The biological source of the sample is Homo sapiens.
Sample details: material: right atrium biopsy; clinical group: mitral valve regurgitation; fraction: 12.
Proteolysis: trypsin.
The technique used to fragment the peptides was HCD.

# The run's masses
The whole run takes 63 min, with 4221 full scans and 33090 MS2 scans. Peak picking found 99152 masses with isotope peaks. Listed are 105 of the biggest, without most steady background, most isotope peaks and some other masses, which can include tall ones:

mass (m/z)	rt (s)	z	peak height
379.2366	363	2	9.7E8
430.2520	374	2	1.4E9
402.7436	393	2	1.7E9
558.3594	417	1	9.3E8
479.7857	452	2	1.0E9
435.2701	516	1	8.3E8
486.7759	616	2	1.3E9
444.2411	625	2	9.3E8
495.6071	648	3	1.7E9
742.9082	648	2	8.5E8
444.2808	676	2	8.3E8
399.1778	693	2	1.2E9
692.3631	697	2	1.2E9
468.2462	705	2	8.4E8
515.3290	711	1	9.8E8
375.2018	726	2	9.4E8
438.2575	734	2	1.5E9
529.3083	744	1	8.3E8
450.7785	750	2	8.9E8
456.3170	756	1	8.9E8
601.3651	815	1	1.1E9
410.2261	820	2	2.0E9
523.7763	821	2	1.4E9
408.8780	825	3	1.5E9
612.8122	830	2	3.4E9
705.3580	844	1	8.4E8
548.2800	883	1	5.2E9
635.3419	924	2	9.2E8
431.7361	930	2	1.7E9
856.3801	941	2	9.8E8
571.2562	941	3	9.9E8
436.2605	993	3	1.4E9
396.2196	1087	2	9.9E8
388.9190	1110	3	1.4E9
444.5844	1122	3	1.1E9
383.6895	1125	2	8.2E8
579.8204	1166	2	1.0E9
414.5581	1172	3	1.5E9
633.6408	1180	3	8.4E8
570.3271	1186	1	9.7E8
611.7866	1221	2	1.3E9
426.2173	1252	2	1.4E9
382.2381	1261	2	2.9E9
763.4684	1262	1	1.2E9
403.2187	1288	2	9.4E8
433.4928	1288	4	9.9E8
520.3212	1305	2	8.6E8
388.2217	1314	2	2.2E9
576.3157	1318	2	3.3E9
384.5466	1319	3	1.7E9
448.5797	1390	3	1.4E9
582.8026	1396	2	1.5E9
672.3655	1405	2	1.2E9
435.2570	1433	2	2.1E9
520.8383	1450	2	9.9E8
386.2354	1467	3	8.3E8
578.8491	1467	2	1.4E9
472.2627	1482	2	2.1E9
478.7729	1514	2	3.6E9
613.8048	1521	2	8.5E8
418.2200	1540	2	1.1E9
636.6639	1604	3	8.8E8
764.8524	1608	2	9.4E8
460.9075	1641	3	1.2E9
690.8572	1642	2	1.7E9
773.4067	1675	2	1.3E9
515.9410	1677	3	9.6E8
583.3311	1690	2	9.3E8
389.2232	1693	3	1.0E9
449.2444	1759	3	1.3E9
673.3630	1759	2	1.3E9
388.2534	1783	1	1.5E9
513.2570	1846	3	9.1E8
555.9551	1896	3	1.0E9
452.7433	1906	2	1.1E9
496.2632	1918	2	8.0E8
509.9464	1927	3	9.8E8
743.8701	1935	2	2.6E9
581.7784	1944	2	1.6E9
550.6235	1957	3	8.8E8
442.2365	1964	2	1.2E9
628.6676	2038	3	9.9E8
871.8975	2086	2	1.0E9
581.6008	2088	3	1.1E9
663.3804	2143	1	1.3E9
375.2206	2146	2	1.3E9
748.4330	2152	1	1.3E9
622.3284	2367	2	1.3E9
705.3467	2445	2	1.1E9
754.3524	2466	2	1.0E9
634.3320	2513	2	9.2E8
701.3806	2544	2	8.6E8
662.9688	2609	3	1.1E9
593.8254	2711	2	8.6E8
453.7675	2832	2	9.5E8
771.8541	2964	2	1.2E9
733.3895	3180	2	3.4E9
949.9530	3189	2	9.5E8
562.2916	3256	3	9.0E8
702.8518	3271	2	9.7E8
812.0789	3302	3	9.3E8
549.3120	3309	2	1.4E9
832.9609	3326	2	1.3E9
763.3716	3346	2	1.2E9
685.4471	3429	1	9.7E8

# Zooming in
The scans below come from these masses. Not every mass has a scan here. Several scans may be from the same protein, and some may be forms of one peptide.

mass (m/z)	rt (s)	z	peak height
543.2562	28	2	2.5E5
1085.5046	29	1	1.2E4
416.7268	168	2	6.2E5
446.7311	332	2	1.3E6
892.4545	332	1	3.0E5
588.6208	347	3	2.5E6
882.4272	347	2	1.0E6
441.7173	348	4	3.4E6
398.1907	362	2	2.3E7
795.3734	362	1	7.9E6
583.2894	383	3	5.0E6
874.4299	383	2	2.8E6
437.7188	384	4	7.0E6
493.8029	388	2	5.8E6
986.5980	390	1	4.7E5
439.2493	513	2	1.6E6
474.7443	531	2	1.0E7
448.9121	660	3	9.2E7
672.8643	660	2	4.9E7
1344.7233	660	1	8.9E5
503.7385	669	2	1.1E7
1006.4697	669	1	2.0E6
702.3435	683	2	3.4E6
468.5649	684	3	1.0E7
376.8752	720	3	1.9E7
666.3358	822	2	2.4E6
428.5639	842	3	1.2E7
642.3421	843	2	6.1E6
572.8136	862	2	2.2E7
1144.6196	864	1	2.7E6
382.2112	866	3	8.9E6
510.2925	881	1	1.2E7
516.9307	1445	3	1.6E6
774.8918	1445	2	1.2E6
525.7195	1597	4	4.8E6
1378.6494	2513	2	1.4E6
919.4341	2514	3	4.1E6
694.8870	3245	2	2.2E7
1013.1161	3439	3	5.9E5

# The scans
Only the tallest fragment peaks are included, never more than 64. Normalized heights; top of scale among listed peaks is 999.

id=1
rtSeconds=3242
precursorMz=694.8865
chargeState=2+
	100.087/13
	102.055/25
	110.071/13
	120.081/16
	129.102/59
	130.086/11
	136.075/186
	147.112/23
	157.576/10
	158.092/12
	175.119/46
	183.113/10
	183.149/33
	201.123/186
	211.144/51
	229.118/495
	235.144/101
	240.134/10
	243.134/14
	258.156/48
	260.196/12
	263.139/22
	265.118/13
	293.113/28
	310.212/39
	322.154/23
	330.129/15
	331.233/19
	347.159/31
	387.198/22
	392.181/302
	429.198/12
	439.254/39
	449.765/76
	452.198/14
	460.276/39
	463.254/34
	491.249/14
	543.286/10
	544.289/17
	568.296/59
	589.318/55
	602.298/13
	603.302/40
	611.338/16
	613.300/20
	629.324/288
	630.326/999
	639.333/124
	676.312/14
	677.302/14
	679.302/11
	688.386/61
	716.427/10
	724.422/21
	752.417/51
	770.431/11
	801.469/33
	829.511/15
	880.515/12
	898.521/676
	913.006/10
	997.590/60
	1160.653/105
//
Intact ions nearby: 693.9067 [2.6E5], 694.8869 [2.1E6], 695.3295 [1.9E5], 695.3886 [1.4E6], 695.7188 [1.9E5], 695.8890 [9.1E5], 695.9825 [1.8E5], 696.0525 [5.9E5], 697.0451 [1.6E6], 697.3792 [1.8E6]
Peak annotations: 102.055: Imm-E, 129.102: y1-H2O, 130.086: y1-NH3, 136.075: Imm-Y, 147.112: y1, 183.149: int PL-CO, 201.123: a2, 211.144: int PL, 229.118: b2, 235.144: int YV-CO, 260.196: y2, 263.139: int YV, 265.118: int EY-CO, 293.113: int EY, 310.212: int VPL, 330.129: int EEA, 331.233: y3, 392.181: b3, 429.198: int VEEA, 439.254: int PLVE, 449.765: y8(2+), 460.276: y4, 463.254: a4, 491.249: b4, 568.296: int PLVEE, 589.318: y5, 639.333: int PLVEEA, 688.386: y6, 801.469: y7, 880.515: y8-H2O, 898.521: y8, 997.590: y9, 1160.653: y10
Candidate sequences:
1. VEYVPLVEEALK (0.99)
From: Acyl-CoA synthetase short-chain family member 3, mitochondrial (ACSS3, Q9H6R3)

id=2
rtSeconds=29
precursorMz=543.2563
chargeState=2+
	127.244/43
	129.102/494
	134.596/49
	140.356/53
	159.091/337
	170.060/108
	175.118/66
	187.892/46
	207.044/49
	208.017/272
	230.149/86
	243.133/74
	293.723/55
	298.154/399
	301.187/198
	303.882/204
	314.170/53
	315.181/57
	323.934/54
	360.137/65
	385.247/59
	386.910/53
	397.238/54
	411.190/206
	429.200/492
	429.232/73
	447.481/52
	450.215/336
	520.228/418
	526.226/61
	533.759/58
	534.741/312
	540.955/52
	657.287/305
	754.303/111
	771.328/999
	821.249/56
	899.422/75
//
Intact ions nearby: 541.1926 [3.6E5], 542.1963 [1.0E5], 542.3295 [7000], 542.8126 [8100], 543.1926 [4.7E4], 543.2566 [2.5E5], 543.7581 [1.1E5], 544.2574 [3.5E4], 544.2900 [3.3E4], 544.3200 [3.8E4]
Peak annotations: 159.091: Imm-W, 175.118: y1, 298.154: b2-NH3, 315.181: b2, 450.215: y7(2+), 520.228: y4, 534.741: precursor-NH3(2+), 657.287: y5, 754.303: y6-NH3, 771.328: y6, 899.422: y7
Candidate sequences:
1. WKNHGC(cam)QR (0.99)
From: Protein-glutamine gamma-glutamyltransferase 2 (TGM2, P21980)

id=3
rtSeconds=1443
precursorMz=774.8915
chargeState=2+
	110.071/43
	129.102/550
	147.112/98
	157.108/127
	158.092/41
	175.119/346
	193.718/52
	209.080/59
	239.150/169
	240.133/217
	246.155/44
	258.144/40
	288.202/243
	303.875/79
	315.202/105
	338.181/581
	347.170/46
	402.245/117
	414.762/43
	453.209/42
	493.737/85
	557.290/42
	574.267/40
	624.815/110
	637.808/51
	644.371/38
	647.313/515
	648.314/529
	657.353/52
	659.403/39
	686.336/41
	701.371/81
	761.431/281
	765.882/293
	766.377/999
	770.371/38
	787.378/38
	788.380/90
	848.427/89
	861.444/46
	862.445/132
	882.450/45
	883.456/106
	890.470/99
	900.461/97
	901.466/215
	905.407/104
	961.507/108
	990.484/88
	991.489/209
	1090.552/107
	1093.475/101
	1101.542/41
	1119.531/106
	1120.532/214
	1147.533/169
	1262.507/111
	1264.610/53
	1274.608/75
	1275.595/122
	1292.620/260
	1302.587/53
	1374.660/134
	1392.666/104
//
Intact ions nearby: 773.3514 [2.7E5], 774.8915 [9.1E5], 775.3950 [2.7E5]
Peak annotations: 157.108: y1-H2O, 158.092: y1-NH3, 175.119: y1, 402.245: y3, 453.209: b7(2+), 574.267: b9(2+), 644.371: y5, 648.314: b5, 765.882: precursor-H2O(2+), 766.377: precursor-NH3(2+), 883.456: y7-H2O, 901.466: y7, 905.407: b7, 1101.542: y9, 1147.533: b9, 1264.610: y10, 1275.595: b10, 1374.660: b11, 1392.666: y11
Candidate sequences:
1. RQYAEQELEQVR (0.99)
From: Stromal interaction molecule 2 (STIM2, Q9P246)

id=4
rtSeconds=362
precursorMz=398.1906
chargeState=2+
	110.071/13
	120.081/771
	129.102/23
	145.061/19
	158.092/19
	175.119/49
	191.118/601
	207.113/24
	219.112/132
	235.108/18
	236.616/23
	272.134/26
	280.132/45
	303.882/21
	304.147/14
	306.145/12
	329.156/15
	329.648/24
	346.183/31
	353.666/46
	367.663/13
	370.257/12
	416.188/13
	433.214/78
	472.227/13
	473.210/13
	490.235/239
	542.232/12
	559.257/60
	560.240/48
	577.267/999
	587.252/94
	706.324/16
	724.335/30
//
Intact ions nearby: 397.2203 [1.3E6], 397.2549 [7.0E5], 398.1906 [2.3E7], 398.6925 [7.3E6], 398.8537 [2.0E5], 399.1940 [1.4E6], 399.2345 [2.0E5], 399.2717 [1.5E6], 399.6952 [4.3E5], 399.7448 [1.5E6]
Peak annotations: 120.081: Imm-F, 145.061: int SG, 158.092: y1-NH3, 175.119: y1, 191.118: a2, 207.113: int FS-CO, 219.112: b2, 235.108: int FS, 236.616: y5-H2O(2+), 272.134: y2-NH3, 280.132: y6-H2O(2+), 306.145: b3, 329.156: y3-NH3, 346.183: y3, 353.666: y7-H2O(2+), 416.188: y4-NH3, 433.214: y4, 472.227: y5-H2O, 473.210: y5-NH3, 490.235: y5, 559.257: y6-H2O, 560.240: y6-NH3, 577.267: y6, 706.324: y7-H2O, 724.335: y7
Candidate sequences:
1. AFSGSGNR (0.99)
From: Ubiquitin recognition factor in ER-associated degradation protein 1 (UFD1, Q92890)

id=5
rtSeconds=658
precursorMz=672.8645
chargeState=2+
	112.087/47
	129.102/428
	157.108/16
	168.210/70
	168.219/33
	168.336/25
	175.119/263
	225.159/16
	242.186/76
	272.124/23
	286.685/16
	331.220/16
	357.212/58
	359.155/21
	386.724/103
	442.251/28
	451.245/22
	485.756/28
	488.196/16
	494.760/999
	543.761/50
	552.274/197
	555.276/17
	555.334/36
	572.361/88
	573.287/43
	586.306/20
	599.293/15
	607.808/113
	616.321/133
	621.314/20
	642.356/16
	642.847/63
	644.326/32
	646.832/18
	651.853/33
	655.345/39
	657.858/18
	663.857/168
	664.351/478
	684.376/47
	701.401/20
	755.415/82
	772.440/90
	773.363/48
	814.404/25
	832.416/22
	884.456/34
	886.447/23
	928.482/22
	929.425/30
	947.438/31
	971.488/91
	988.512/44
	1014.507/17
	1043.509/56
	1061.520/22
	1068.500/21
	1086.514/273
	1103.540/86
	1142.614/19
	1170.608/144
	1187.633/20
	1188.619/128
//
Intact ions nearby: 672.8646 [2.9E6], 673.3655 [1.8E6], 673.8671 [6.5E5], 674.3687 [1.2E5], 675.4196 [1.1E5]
Peak annotations: 112.087: Imm-R-NH3, 157.108: y1-H2O, 175.119: y1, 225.159: b2-NH3, 242.186: b2, 331.220: y2, 357.212: b3, 386.724: y6(2+), 442.251: y3-NH3, 451.245: y7(2+), 485.756: y8-H2O(2+), 494.760: y8(2+), 543.761: y9-NH3(2+), 552.274: y9(2+), 555.276: b5-H2O, 555.334: y4-NH3, 572.361: y4, 573.287: b5, 607.808: y10-NH3(2+), 616.321: y10(2+), 644.326: b6, 663.857: precursor-H2O(2+), 664.351: precursor-NH3(2+), 684.376: y5-NH3, 701.401: y5, 755.415: y6-NH3, 772.440: y6, 773.363: b7, 884.456: y7-NH3, 886.447: b8, 971.488: y8-NH3, 988.512: y8, 1014.507: b9, 1086.514: y9-NH3, 1103.540: y9, 1142.614: a10, 1170.608: b10
Candidate sequences:
1. LKDSEAELQRR (0.99)
From: Septin-7 (SEPTIN7, Q16181)

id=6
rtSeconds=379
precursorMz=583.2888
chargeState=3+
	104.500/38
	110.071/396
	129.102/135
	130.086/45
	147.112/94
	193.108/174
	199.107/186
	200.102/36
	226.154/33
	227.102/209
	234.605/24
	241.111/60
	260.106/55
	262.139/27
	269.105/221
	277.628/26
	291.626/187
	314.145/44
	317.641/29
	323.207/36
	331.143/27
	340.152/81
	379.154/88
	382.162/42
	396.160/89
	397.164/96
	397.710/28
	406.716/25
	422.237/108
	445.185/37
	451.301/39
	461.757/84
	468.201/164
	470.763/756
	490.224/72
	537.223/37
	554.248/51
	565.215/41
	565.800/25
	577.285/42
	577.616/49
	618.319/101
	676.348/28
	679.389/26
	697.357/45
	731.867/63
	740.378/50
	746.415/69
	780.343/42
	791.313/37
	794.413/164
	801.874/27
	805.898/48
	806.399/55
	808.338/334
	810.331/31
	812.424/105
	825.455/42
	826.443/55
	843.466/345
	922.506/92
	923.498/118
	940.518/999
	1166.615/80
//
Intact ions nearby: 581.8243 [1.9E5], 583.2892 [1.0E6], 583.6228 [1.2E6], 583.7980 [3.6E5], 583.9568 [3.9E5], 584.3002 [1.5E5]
Peak annotations: 110.071: Imm-H, 129.102: y1-H2O, 130.086: y1-NH3, 147.112: y1, 199.107: int PE-CO, 200.102: int QA, 226.154: int PK, 227.102: int PE, 234.605: b4(2+), 241.111: a2, 260.106: int MQ, 262.139: y2, 269.105: b2, 291.626: b5(2+), 314.145: int QAN, 323.207: int PPK, 331.143: b6-H2O(2+), 340.152: b6(2+), 379.154: b3-H2O, 396.160: b7-NH3(2+), 397.164: b3, 422.237: y7(2+), 445.185: int MQAN, 451.301: int PPKK, 461.757: y8-H2O(2+), 468.201: b4, 470.763: y8(2+), 490.224: y4, 565.215: b5-NH3, 577.285: precursor-H2O(3+), 577.616: precursor-NH3(3+), 618.319: y5, 676.348: y12(2+), 679.389: int PPKKNN, 697.357: int PKKNND, 731.867: y13-NH3(2+), 740.378: y13(2+), 746.415: y6, 780.343: a7, 791.313: b7-NH3, 805.898: y14(2+), 806.399: y14(2+) 13C, 808.338: b7, 825.455: y7-H2O, 826.443: y7-NH3, 843.466: y7, 922.506: y8-H2O, 923.498: y8-NH3, 940.518: y8, 1166.615: y10
Candidate sequences:
1. HMQANPEPPKKNNDK (0.99)
From: Ras suppressor protein 1 (RSU1, Q15404)

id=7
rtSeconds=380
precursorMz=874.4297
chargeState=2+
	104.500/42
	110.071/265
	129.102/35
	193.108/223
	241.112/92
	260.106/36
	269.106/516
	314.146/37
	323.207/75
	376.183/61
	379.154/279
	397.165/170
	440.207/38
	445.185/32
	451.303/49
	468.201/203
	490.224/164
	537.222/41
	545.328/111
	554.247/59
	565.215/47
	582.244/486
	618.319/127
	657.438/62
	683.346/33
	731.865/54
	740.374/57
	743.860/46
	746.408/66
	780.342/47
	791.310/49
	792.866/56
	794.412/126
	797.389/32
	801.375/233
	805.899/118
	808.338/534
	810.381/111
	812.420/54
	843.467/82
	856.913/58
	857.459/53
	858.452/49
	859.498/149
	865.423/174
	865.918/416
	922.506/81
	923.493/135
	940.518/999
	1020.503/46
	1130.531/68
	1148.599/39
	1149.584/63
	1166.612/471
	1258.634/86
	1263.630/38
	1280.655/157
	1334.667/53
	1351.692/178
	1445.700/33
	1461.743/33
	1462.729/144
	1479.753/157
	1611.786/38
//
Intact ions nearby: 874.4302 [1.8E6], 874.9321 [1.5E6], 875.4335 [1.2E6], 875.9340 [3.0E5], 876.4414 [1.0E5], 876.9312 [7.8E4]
The same neutral mass as scan 6, at another charge and at about the same time. Recurring here: that scan's y4, y5, y6, y7, y8, y10, y13(2+) and y14(2+).
Peak annotations: 110.071: Imm-H, 129.102: y1-H2O, 241.112: a2, 260.106: int MQ, 269.106: b2, 314.146: int QAN, 323.207: int PPK, 376.183: y3, 379.154: b3-H2O, 397.165: b3, 440.207: a4, 445.185: int MQAN, 451.303: int PPKK, 468.201: b4, 490.224: y4, 554.247: a5, 565.215: b5-NH3, 582.244: b5, 618.319: y5, 731.865: y13-NH3(2+), 740.374: y13(2+), 743.860: b13(2+), 746.408: y6, 780.342: a7, 791.310: b7-NH3, 792.866: b14-NH3(2+), 797.389: y14-NH3(2+), 801.375: b14(2+), 805.899: y14(2+), 808.338: b7, 843.467: y7, 865.423: precursor-H2O(2+), 865.918: precursor-NH3(2+), 922.506: y8-H2O, 923.493: y8-NH3, 940.518: y8, 1130.531: b10, 1148.599: y10-H2O, 1149.584: y10-NH3, 1166.612: y10, 1258.634: b11, 1263.630: y11-NH3, 1280.655: y11, 1334.667: y12-NH3, 1351.692: y12, 1461.743: y13-H2O, 1462.729: y13-NH3, 1479.753: y13
Candidate sequences:
1. HMQANPEPPKKNNDK (0.99)
From: Ras suppressor protein 1 (RSU1, Q15404)

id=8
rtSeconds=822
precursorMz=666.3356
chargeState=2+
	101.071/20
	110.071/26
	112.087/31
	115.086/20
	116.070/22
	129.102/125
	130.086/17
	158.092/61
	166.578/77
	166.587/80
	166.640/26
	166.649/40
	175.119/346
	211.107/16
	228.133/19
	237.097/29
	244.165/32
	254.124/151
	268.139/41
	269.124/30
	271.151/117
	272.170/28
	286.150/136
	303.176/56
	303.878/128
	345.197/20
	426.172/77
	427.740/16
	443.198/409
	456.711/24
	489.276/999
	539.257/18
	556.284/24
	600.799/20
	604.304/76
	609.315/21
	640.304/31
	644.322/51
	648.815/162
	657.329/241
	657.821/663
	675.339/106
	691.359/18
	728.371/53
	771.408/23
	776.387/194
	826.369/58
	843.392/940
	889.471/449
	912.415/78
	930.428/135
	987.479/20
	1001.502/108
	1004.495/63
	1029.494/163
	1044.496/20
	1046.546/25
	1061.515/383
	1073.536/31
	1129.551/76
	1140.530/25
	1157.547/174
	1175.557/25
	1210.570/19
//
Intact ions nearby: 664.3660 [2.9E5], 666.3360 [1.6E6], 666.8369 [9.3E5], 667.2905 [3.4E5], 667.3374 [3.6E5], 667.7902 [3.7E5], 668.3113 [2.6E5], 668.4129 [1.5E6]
Peak annotations: 101.071: Imm-Q, 112.087: Imm-R-NH3, 158.092: y1-NH3, 175.119: y1, 228.133: int VQ, 254.124: b2-NH3, 271.151: b2, 286.150: y2-NH3, 303.176: y2, 426.172: b4-NH3, 443.198: b4, 456.711: b9-H2O(2+), 489.276: y4, 539.257: b5-NH3, 556.284: b5, 600.799: y11-NH3(2+), 604.304: y5, 609.315: y11(2+), 640.304: b6-NH3, 657.329: b6, 657.821: precursor-NH3(2+), 675.339: y6, 728.371: b7, 776.387: y7, 826.369: b8-NH3, 843.392: b8, 889.471: y8, 912.415: b9-H2O, 930.428: b9, 987.479: y9-NH3, 1001.502: a10, 1004.495: y9, 1029.494: b10, 1044.496: y10-NH3, 1061.515: y10, 1129.551: a11, 1140.530: b11-NH3, 1157.547: b11
Candidate sequences:
1. NRGDLTADSVQR (0.99)
From: Guided entry of tail-anchored proteins factor CAMLG (CAMLG, P49069)

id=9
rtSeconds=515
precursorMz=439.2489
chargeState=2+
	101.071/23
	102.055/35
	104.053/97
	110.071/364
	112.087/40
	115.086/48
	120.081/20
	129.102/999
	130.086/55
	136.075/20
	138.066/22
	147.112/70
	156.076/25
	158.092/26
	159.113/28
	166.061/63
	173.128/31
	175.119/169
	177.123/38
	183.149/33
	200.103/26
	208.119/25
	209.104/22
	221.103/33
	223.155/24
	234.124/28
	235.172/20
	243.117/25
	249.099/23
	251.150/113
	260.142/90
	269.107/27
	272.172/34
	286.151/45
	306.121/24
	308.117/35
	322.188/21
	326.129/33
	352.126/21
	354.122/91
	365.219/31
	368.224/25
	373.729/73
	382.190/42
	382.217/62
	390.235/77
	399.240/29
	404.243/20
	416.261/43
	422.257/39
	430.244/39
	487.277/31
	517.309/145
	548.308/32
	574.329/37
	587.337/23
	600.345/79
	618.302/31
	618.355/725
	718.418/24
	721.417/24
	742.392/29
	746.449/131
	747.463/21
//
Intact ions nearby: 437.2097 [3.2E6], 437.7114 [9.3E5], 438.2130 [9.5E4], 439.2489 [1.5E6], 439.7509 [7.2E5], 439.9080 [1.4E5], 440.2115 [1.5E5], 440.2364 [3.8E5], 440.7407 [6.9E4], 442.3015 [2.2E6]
Peak annotations: 101.071: Imm-Q, 104.053: Imm-M, 112.087: Imm-R-NH3, 158.092: y1-NH3, 175.119: y1, 243.117: b2-NH3, 260.142: b2, 286.151: y2-NH3, 365.219: y6-NH3(2+), 373.729: y6(2+), 416.261: y3, 430.244: precursor-H2O(2+), 517.309: y4, 600.345: y5-H2O, 618.355: y5, 746.449: y6
Candidate sequences:
1. MKTTIQR (0.98)
From: ATP-dependent 6-phosphofructokinase, platelet type (PFKP, Q01813)

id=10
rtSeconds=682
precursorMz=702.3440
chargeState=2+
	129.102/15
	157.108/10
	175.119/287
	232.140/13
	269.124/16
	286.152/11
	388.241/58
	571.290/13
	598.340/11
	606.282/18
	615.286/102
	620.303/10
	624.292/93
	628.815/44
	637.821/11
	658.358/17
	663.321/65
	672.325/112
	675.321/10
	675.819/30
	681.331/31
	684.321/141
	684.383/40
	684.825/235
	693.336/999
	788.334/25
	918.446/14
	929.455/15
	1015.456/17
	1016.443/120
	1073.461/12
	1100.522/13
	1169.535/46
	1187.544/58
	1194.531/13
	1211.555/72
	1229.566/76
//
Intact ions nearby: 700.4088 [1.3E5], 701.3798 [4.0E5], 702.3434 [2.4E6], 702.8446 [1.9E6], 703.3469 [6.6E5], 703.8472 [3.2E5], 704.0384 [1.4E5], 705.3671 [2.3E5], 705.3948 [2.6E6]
Peak annotations: 157.108: y1-H2O, 175.119: y1, 269.124: b2-NH3, 286.152: b2, 388.241: y3, 598.340: y5-H2O, 606.282: b11-H2O(2+), 615.286: b11(2+), 628.815: y11-H2O(2+), 637.821: y11(2+), 693.336: precursor-H2O(2+), 788.334: b7, 1016.443: b9, 1073.461: b10, 1100.522: y10-H2O, 1211.555: b11-H2O, 1229.566: b11
Candidate sequences:
1. ERANGMELDGRR (0.99)
From: Transformer-2 protein homolog beta (TRA2B, P62995) (or a close relative)

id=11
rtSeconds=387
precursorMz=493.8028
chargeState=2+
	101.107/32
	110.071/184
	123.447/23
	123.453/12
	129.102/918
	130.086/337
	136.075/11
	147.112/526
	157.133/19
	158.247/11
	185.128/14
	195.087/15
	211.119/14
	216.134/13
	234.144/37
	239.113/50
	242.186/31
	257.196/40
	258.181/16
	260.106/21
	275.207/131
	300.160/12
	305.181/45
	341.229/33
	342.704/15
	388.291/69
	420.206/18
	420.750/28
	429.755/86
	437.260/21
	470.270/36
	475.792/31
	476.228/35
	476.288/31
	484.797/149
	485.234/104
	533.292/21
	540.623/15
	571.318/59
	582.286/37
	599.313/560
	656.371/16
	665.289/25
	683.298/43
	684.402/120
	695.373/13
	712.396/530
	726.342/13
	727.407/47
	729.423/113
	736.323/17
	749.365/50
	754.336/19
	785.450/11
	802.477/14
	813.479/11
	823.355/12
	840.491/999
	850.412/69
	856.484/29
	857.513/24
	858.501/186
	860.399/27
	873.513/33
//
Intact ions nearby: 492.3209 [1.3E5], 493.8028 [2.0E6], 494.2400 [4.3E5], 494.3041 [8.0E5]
Peak annotations: 101.107: Imm-K, 129.102: y1-H2O, 130.086: y1-NH3, 147.112: y1, 157.133: a2, 185.128: b2, 242.186: int IK, 257.196: y2-H2O, 258.181: y2-NH3, 275.207: y2, 300.160: b5(2+), 341.229: b3, 388.291: y3, 420.750: b7(2+), 437.260: y7(2+), 470.270: b4, 484.797: precursor-H2O(2+), 571.318: a5, 582.286: b5-NH3, 599.313: b5, 684.402: a6, 695.373: b6-NH3, 712.396: b6, 785.450: y6-NH3, 802.477: y6, 840.491: b7, 856.484: y7-NH3, 873.513: y7
Candidate sequences:
1. IAREEIKK (0.99)
From: Cytochrome c oxidase assembly protein COX20, mitochondrial (COX20, Q5RI15)

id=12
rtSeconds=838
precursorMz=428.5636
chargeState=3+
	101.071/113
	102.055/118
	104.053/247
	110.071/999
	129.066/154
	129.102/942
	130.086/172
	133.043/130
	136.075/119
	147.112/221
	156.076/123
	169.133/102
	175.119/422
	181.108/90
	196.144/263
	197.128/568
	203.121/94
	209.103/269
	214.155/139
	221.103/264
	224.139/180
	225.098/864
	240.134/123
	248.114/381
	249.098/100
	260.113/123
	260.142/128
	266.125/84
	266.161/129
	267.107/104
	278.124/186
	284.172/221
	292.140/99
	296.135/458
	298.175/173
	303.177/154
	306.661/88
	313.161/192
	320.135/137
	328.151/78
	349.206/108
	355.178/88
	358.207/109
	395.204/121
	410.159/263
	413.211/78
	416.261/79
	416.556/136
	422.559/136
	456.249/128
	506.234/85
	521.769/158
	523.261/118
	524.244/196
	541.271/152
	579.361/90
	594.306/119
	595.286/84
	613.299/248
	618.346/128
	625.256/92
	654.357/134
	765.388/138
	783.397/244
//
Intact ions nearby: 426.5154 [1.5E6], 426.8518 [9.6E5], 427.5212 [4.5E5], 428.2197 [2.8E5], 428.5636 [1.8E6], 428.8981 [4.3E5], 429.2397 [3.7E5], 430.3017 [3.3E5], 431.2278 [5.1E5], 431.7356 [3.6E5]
Peak annotations: 101.071: a1, 102.055: Imm-E, 104.053: Imm-M, 110.071: Imm-H, 129.102: y1-H2O, 130.086: y1-NH3, 147.112: y1, 214.155: a2, 224.139: b2-H2O, 266.161: y2-H2O, 284.172: y2, 306.661: b5-H2O(2+), 355.178: b3-H2O, 395.204: y3-H2O, 413.211: y3, 422.559: precursor-H2O(3+), 456.249: y7(2+), 521.769: y8(2+), 523.261: y4-H2O, 524.244: y4-NH3, 541.271: y4, 613.299: b5-NH3, 654.357: y5, 765.388: y6-H2O, 783.397: y6
Candidate sequences:
1. QIMKEIQEHK (0.99)
From: Septin-7 (SEPTIN7, Q16181)

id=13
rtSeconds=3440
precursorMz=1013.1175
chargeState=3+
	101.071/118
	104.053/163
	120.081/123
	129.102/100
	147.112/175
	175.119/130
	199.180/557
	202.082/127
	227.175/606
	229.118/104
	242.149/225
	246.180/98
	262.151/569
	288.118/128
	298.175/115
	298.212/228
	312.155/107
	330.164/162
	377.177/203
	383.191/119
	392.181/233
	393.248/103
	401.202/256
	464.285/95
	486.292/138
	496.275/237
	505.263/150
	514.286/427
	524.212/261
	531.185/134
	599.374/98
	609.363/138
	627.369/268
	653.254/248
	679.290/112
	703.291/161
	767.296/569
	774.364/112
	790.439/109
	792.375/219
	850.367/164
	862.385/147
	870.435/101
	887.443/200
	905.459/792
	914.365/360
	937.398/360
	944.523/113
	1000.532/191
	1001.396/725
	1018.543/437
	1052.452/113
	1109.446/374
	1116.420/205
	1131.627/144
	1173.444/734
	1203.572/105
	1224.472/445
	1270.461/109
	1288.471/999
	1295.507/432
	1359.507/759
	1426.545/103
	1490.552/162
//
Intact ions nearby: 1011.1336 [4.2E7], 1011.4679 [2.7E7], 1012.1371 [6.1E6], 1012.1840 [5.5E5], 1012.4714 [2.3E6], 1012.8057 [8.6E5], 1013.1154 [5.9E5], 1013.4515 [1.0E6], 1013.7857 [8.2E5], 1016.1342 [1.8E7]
Peak annotations: 101.071: Imm-Q, 104.053: Imm-M, 120.081: Imm-F, 175.119: y1, 199.180: a2, 202.082: int SN, 227.175: b2, 229.118: int DI, 242.149: int LQ, 262.151: y2, 288.118: int ASE, 298.212: b3, 312.155: int SEI-H2O, 330.164: int SEI, 377.177: y3, 392.181: int IYD, 401.202: int LASE, 486.292: a5, 496.275: b5-H2O, 505.263: int IYDI, 514.286: b5, 524.212: y4, 599.374: a6, 609.363: b6-H2O, 627.369: b6, 653.254: y5, 767.296: y6, 790.439: b7, 850.367: y7-CH4SO, 887.443: b8-H2O, 905.459: b8, 914.365: y7, 937.398: y8-CH4SO, 1000.532: b9-H2O, 1001.396: y8, 1018.543: b9, 1109.446: y10-CH4SO, 1116.420: y9, 1131.627: b10, 1173.444: y10, 1224.472: y11-CH4SO, 1270.461: y11-H2O, 1288.471: y11, 1295.507: y12-CH4SO, 1359.507: y12, 1426.545: y13-CH4SO, 1490.552: y13
Candidate sequences:
1. LLASEIYDILQSSNMADGDSFNEM(ox)N(deam)SR (0.99)
From: Armadillo repeat-containing protein 1 (ARMC1, Q9NVT9)

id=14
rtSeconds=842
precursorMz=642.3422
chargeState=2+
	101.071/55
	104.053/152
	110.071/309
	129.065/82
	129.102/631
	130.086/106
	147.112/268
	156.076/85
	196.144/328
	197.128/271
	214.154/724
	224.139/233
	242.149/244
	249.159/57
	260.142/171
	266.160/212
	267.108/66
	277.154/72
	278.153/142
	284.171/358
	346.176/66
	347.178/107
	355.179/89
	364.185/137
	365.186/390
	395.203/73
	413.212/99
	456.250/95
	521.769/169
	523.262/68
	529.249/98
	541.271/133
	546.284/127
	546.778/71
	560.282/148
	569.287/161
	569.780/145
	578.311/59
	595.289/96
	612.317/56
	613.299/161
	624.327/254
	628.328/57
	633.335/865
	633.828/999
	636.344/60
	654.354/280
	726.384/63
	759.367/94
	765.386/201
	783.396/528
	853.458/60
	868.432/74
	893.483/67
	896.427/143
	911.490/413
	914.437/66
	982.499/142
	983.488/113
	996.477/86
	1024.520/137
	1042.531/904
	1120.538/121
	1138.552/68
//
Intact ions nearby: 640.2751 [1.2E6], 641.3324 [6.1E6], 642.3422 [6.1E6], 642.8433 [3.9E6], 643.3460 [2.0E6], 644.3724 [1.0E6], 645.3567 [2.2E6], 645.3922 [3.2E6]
The same neutral mass as scan 12, in a different charge state and at about the same time. The peaks in common include scan 12's y1, y2, y3, y4, y5, y6, y7(2+) and y8(2+).
Peak annotations: 101.071: a1, 104.053: Imm-M, 110.071: Imm-H, 129.102: y1-H2O, 130.086: y1-NH3, 147.112: y1, 214.154: a2, 224.139: b2-H2O, 242.149: b2, 260.142: int MK, 266.160: y2-H2O, 267.108: int EH, 284.171: y2, 355.179: b3-H2O, 395.203: y3-H2O, 413.212: y3, 456.250: y7(2+), 521.769: y8(2+), 523.262: y4-H2O, 541.271: y4, 560.282: b9-H2O(2+), 569.287: b9(2+), 578.311: y9(2+), 612.317: b5-H2O, 613.299: b5-NH3, 633.335: precursor-H2O(2+), 633.828: precursor-NH3(2+), 636.344: y5-H2O, 654.354: y5, 726.384: b6-NH3, 765.386: y6-H2O, 783.396: y6, 853.458: b7-H2O, 893.483: y7-H2O, 911.490: y7, 982.499: b8-H2O, 983.488: b8-NH3, 1024.520: y8-H2O, 1042.531: y8, 1120.538: b9-NH3
Candidate sequences:
1. QIMKEIQEHK (0.99)
From: Septin-7 (SEPTIN7, Q16181)

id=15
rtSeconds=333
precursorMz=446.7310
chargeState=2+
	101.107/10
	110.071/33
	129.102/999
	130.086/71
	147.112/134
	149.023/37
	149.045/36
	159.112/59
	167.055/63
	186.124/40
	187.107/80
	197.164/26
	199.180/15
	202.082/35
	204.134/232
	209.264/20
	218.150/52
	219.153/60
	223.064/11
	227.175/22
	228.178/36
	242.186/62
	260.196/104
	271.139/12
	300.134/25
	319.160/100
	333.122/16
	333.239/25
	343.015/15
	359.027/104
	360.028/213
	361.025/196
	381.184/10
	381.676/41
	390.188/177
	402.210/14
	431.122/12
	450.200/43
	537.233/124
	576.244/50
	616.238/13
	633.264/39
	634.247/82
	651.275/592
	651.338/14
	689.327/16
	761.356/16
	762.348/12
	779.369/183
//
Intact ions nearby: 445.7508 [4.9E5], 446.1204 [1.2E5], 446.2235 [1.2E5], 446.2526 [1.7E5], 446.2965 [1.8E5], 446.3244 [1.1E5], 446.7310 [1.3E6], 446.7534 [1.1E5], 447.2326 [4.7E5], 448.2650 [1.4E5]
Peak annotations: 101.107: Imm-K, 129.102: y1-H2O, 130.086: y1-NH3, 147.112: y1, 186.124: y2-H2O, 187.107: y2-NH3, 202.082: int NS, 204.134: y2, 242.186: b2, 319.160: y3, 333.122: int NSM, 381.184: y7-H2O(2+), 381.676: y7-NH3(2+), 390.188: y7(2+), 450.200: y4, 537.233: y5, 633.264: y6-H2O, 634.247: y6-NH3, 651.275: y6, 689.327: b6, 761.356: y7-H2O, 762.348: y7-NH3, 779.369: y7
Candidate sequences:
1. IKNSMDGK (0.99)
From: Exocyst complex component 5 (EXOC5, O00471)

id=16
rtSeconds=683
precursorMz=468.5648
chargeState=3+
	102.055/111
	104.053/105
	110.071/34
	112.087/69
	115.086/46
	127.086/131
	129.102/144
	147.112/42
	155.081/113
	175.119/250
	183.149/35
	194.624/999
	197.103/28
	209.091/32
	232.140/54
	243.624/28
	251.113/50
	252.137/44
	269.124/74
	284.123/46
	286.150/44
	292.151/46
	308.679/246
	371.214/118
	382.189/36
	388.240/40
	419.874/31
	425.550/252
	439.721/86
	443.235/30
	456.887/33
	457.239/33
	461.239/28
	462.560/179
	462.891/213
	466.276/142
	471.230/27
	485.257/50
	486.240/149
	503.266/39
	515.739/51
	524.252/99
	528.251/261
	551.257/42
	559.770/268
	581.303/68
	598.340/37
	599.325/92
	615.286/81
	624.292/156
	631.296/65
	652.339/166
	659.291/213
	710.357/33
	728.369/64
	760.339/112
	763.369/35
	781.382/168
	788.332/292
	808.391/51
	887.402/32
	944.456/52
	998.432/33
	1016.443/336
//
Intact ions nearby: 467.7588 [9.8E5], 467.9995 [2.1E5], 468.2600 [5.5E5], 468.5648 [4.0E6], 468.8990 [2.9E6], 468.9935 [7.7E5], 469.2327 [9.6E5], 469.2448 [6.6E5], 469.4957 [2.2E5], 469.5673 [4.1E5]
The same neutral mass as scan 10, at another charge and at about the same time. Shared peaks include scan 10's b2, b7, b9, b11(2+), y1 and y3.
Peak annotations: 102.055: a1, 104.053: Imm-M, 112.087: Imm-R-NH3, 175.119: y1, 194.624: y3(2+), 243.624: y4-NH3(2+), 252.137: y4(2+), 269.124: b2-NH3, 286.150: b2, 308.679: y5(2+), 371.214: y3-NH3, 388.240: y3, 425.550: y11(3+), 443.235: a4, 462.560: precursor-H2O(3+), 462.891: precursor-NH3(3+), 471.230: b4, 485.257: y4-H2O, 486.240: y4-NH3, 503.266: y4, 515.739: y9-NH3(2+), 524.252: y9(2+), 528.251: b5, 551.257: y10-NH3(2+), 559.770: y10(2+), 598.340: y5-H2O, 599.325: y5-NH3, 615.286: b11(2+), 631.296: a6, 659.291: b6, 728.369: y6-NH3, 760.339: a7, 788.332: b7, 998.432: b9-H2O, 1016.443: b9
Candidate sequences:
1. ERANGMELDGRR (0.99)
From: Transformer-2 protein homolog beta (TRA2B, P62995) (or a close relative)

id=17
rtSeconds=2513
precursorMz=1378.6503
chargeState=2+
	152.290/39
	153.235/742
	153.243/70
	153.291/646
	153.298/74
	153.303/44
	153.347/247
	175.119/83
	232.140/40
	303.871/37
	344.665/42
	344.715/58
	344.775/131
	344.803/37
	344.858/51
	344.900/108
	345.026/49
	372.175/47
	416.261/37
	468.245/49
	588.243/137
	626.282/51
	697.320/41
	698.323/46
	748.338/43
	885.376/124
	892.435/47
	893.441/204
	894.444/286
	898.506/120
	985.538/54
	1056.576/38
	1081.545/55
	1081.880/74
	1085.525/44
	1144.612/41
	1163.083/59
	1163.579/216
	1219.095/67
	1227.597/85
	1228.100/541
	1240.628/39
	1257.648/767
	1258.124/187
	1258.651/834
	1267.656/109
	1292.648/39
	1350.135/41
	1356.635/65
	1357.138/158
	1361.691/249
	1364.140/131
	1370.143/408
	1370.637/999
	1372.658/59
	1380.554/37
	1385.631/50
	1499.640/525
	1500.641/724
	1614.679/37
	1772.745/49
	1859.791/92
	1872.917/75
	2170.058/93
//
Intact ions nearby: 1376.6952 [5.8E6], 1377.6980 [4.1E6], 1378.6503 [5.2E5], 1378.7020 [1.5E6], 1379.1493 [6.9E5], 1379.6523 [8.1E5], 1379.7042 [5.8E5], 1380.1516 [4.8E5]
Peak annotations: 175.119: y1, 232.140: y2, 416.261: y4, 588.243: b4, 885.376: b7, 898.506: y9, 985.538: y10, 1056.576: y11, 1163.083: y23(2+), 1219.095: y24-NH3(2+), 1227.597: y24(2+), 1240.628: y13-NH3, 1257.648: y13, 1258.651: y13 13C, 1370.143: precursor-NH3(2+), 1370.637: precursor-NH3(2+) 13C, 1499.640: b13, 1500.641: b13 13C
Candidate sequences:
1. (ac)-MEERPAETNANVDNSASPSVAQLAGR (0.90)
From: CapZ-interacting protein (RCSD1, Q6JBY9)

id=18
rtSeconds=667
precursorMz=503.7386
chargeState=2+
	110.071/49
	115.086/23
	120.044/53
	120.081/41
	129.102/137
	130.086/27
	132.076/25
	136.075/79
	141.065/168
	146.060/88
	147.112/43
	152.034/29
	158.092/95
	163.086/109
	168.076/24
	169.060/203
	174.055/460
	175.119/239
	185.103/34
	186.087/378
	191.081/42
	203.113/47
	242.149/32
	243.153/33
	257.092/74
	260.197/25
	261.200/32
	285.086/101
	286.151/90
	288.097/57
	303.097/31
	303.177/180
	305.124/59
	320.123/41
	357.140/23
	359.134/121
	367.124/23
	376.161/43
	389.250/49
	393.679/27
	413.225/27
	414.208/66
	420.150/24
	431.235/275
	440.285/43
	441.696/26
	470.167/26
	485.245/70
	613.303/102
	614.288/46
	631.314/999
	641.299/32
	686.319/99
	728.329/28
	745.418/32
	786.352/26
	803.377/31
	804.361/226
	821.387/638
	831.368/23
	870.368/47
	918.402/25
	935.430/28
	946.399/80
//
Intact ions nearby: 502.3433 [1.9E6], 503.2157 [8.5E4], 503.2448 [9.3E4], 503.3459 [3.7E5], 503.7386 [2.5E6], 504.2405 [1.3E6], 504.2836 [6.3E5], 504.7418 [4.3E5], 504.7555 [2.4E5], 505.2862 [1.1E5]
Peak annotations: 158.092: a2, 168.076: b2-H2O, 169.060: b2-NH3, 175.119: y1, 186.087: b2, 286.151: y2-NH3, 303.177: y2, 305.124: int NW(kyn), 320.123: int W(kyn)E, 359.134: b3-NH3, 376.161: b3, 413.225: y3-H2O, 414.208: y3-NH3, 431.235: y3, 485.245: y4-NH3, 613.303: y5-H2O, 614.288: y5-NH3, 631.314: y5, 803.377: y6-H2O, 804.361: y6-NH3, 821.387: y6, 918.402: y7-NH3, 935.430: y7
Candidate sequences:
1. ANW(kyn)EAQQR (0.90)
From: Septin-7 (SEPTIN7, Q16181)

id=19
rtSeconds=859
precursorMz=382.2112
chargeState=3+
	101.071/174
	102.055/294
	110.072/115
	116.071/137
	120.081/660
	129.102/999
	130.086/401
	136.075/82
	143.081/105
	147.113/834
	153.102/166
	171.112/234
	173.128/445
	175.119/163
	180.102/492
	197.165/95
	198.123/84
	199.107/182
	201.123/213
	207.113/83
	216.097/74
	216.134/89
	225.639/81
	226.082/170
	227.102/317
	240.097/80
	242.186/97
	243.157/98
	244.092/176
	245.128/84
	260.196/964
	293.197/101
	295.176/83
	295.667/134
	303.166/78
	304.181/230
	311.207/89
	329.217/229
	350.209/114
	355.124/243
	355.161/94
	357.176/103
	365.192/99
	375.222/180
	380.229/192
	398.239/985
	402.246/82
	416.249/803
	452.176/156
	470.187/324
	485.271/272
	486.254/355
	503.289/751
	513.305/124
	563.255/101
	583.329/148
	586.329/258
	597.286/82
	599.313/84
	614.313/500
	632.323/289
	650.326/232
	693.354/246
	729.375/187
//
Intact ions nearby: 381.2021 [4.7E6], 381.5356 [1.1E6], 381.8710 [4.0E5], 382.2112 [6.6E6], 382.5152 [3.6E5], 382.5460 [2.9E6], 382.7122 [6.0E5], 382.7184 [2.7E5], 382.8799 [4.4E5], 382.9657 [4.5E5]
Peak annotations: 101.071: Imm-Q, 102.055: Imm-E, 129.102: y1-H2O, 130.086: y1-NH3, 147.113: y1, 173.128: int SL-CO, 198.123: b2-H2O, 199.107: b2-NH3, 201.123: int SL, 216.097: int QD-CO, 216.134: b2, 227.102: int PE, 242.186: y2-H2O, 244.092: int QD, 260.196: y2, 311.207: b3-H2O, 329.217: b3, 355.161: int PEQ, 357.176: int QDI, 365.192: y6(2+), 375.222: y3, 398.239: b4-H2O, 416.249: b4, 470.187: int PEQD, 485.271: y4-H2O, 486.254: y4-NH3, 513.305: b5, 614.313: y5-H2O, 632.323: y5, 729.375: y6
Candidate sequences:
1. KSLSPEQDIK (0.99)
From: Acyl-coenzyme A thioesterase 9, mitochondrial (ACOT9, Q9Y305)

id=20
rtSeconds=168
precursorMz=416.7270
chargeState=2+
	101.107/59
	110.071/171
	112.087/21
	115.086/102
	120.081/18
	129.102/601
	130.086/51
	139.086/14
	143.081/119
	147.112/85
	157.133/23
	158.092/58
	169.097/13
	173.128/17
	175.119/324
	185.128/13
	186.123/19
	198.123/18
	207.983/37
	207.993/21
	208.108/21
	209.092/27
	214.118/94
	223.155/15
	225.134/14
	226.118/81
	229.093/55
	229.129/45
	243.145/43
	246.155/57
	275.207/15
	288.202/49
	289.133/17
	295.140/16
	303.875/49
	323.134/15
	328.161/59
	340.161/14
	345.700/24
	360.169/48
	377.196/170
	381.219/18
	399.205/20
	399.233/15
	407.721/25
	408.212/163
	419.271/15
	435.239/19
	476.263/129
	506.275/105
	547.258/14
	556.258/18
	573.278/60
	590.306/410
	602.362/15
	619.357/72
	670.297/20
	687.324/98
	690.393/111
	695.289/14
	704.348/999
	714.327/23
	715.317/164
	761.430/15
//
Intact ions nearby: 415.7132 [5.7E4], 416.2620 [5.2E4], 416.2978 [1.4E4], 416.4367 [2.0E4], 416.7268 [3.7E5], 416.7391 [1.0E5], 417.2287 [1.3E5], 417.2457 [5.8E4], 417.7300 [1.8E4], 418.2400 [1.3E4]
Peak annotations: 101.107: a1, 112.087: Imm-R-NH3, 158.092: y1-NH3, 175.119: y1, 186.123: int NV-CO, 214.118: int NV, 225.134: b2-H2O, 226.118: b2-NH3, 229.093: int NN, 229.129: y2-NH3, 243.145: b2, 246.155: y2, 328.161: int NNV, 340.161: b3-NH3, 360.169: y3-NH3, 377.196: y3, 407.721: precursor-H2O(2+), 408.212: precursor-NH3(2+), 476.263: y4, 573.278: y5-NH3, 590.306: y5, 687.324: y6-NH3, 704.348: y6
Candidate sequences:
1. KNNVMAR (0.99)
From: Protein FAM219A (FAM219A, Q8IW50)

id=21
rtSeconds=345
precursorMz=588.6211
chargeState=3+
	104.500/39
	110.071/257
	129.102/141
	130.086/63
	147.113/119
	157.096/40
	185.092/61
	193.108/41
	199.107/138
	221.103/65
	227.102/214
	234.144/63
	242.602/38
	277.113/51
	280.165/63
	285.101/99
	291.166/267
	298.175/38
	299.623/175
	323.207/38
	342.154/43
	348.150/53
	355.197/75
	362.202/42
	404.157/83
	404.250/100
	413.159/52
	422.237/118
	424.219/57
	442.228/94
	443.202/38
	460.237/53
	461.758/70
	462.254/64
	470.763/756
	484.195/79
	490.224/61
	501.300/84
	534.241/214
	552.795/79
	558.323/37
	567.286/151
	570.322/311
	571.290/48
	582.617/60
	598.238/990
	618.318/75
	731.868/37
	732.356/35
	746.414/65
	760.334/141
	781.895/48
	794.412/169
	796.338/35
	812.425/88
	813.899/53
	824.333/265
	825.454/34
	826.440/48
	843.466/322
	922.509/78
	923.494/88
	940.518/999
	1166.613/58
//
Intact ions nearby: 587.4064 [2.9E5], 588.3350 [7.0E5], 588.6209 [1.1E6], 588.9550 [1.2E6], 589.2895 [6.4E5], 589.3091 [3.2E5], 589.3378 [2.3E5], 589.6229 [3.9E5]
Against scan 7, the neutral mass is about 16.00 Da heavier. Recurring here: that scan's y4, y5, y6, y7, y8 and y10. Moved by the same mass: that scan's b2 to 285.101, b3 to 413.159, b4 to 484.195, b5 to 598.238, b7 to 824.333.
Peak annotations: 110.071: Imm-H, 129.102: y1-H2O, 130.086: y1-NH3, 147.113: y1, 199.107: int PE-CO, 221.103: b2-CH4SO, 227.102: int PE, 242.602: b4(2+), 285.101: b2, 299.623: b5(2+), 323.207: int PPK, 348.150: b6(2+), 404.157: b7-NH3(2+), 413.159: b3, 422.237: y7(2+), 461.758: y8-H2O(2+), 462.254: y8-NH3(2+), 470.763: y8(2+), 484.195: b4, 490.224: y4, 534.241: b5-CH4SO, 567.286: precursor-CH4SO(3+), 582.617: precursor-H2O(3+), 598.238: b5, 618.318: y5, 731.868: y13-NH3(2+), 746.414: y6, 760.334: b7-CH4SO, 781.895: y14-CH4SO(2+), 796.338: a7, 813.899: y14(2+), 824.333: b7, 825.454: y7-H2O, 826.440: y7-NH3, 843.466: y7, 922.509: y8-H2O, 923.494: y8-NH3, 940.518: y8, 1166.613: y10
Candidate sequences:
1. HM(ox)QANPEPPKKNNDK (0.99)
From: Ras suppressor protein 1 (RSU1, Q15404)

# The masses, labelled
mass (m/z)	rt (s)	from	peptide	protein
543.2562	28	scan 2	WKNHGC(cam)QR	TGM2
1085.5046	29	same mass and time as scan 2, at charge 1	WKNHGC(cam)QR	TGM2
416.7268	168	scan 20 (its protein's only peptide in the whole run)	KNNVMAR	FAM219A (rests on one peptide)
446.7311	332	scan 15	IKNSMDGK	EXOC5
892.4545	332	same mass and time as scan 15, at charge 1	IKNSMDGK	EXOC5
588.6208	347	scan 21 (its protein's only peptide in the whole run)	HM(ox)QANPEPPKKNNDK	RSU1 (rests on one peptide)
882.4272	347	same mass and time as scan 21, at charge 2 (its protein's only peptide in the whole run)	HM(ox)QANPEPPKKNNDK	RSU1 (rests on one peptide)
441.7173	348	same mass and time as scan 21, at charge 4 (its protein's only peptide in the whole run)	HM(ox)QANPEPPKKNNDK	RSU1 (rests on one peptide)
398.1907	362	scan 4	AFSGSGNR	UFD1
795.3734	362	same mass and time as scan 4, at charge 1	AFSGSGNR	UFD1
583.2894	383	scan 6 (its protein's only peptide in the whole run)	HMQANPEPPKKNNDK	RSU1 (rests on one peptide)
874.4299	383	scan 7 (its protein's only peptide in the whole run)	HMQANPEPPKKNNDK	RSU1 (rests on one peptide)
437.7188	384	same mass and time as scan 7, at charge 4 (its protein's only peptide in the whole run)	HMQANPEPPKKNNDK	RSU1 (rests on one peptide)
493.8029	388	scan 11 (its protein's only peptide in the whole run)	IAREEIKK	COX20 (rests on one peptide)
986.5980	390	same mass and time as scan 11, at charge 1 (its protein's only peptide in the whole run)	IAREEIKK	COX20 (rests on one peptide)
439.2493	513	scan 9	MKTTIQR	PFKP
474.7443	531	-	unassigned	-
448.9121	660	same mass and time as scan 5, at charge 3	LKDSEAELQRR	SEPTIN7
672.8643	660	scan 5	LKDSEAELQRR	SEPTIN7
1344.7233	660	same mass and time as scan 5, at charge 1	LKDSEAELQRR	SEPTIN7
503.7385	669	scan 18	ANW(kyn)EAQQR	SEPTIN7
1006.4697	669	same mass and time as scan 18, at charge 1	ANW(kyn)EAQQR	SEPTIN7
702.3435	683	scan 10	ERANGMELDGRR	TRA2B (or a close relative)
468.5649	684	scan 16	ERANGMELDGRR	TRA2B (or a close relative)
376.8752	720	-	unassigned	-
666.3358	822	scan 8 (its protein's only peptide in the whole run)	NRGDLTADSVQR	CAMLG (rests on one peptide)
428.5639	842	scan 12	QIMKEIQEHK	SEPTIN7
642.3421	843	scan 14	QIMKEIQEHK	SEPTIN7
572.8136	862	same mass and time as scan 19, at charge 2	KSLSPEQDIK	ACOT9
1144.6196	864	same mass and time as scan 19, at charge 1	KSLSPEQDIK	ACOT9
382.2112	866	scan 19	KSLSPEQDIK	ACOT9
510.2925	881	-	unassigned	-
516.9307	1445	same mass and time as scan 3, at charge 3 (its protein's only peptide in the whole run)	RQYAEQELEQVR	STIM2 (rests on one peptide)
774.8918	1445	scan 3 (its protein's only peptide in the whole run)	RQYAEQELEQVR	STIM2 (rests on one peptide)
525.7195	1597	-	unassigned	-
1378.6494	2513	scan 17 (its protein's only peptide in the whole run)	(ac)-MEERPAETNANVDNSASPSVAQLAGR	RCSD1 (rests on one peptide)
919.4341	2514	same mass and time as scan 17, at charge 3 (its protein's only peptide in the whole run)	(ac)-MEERPAETNANVDNSASPSVAQLAGR	RCSD1 (rests on one peptide)
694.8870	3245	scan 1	VEYVPLVEEALK	ACSS3
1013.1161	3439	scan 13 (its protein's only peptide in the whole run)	LLASEIYDILQSSNMADGDSFNEM(ox)N(deam)SR	ARMC1 (rests on one peptide)

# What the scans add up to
- Scans 5, 12, 14 and 18: 3 peptides of Septin-7 (SEPTIN7, Q16181). These scans cover residues 210-219, 372-382 and 409-416 of its 437 residues.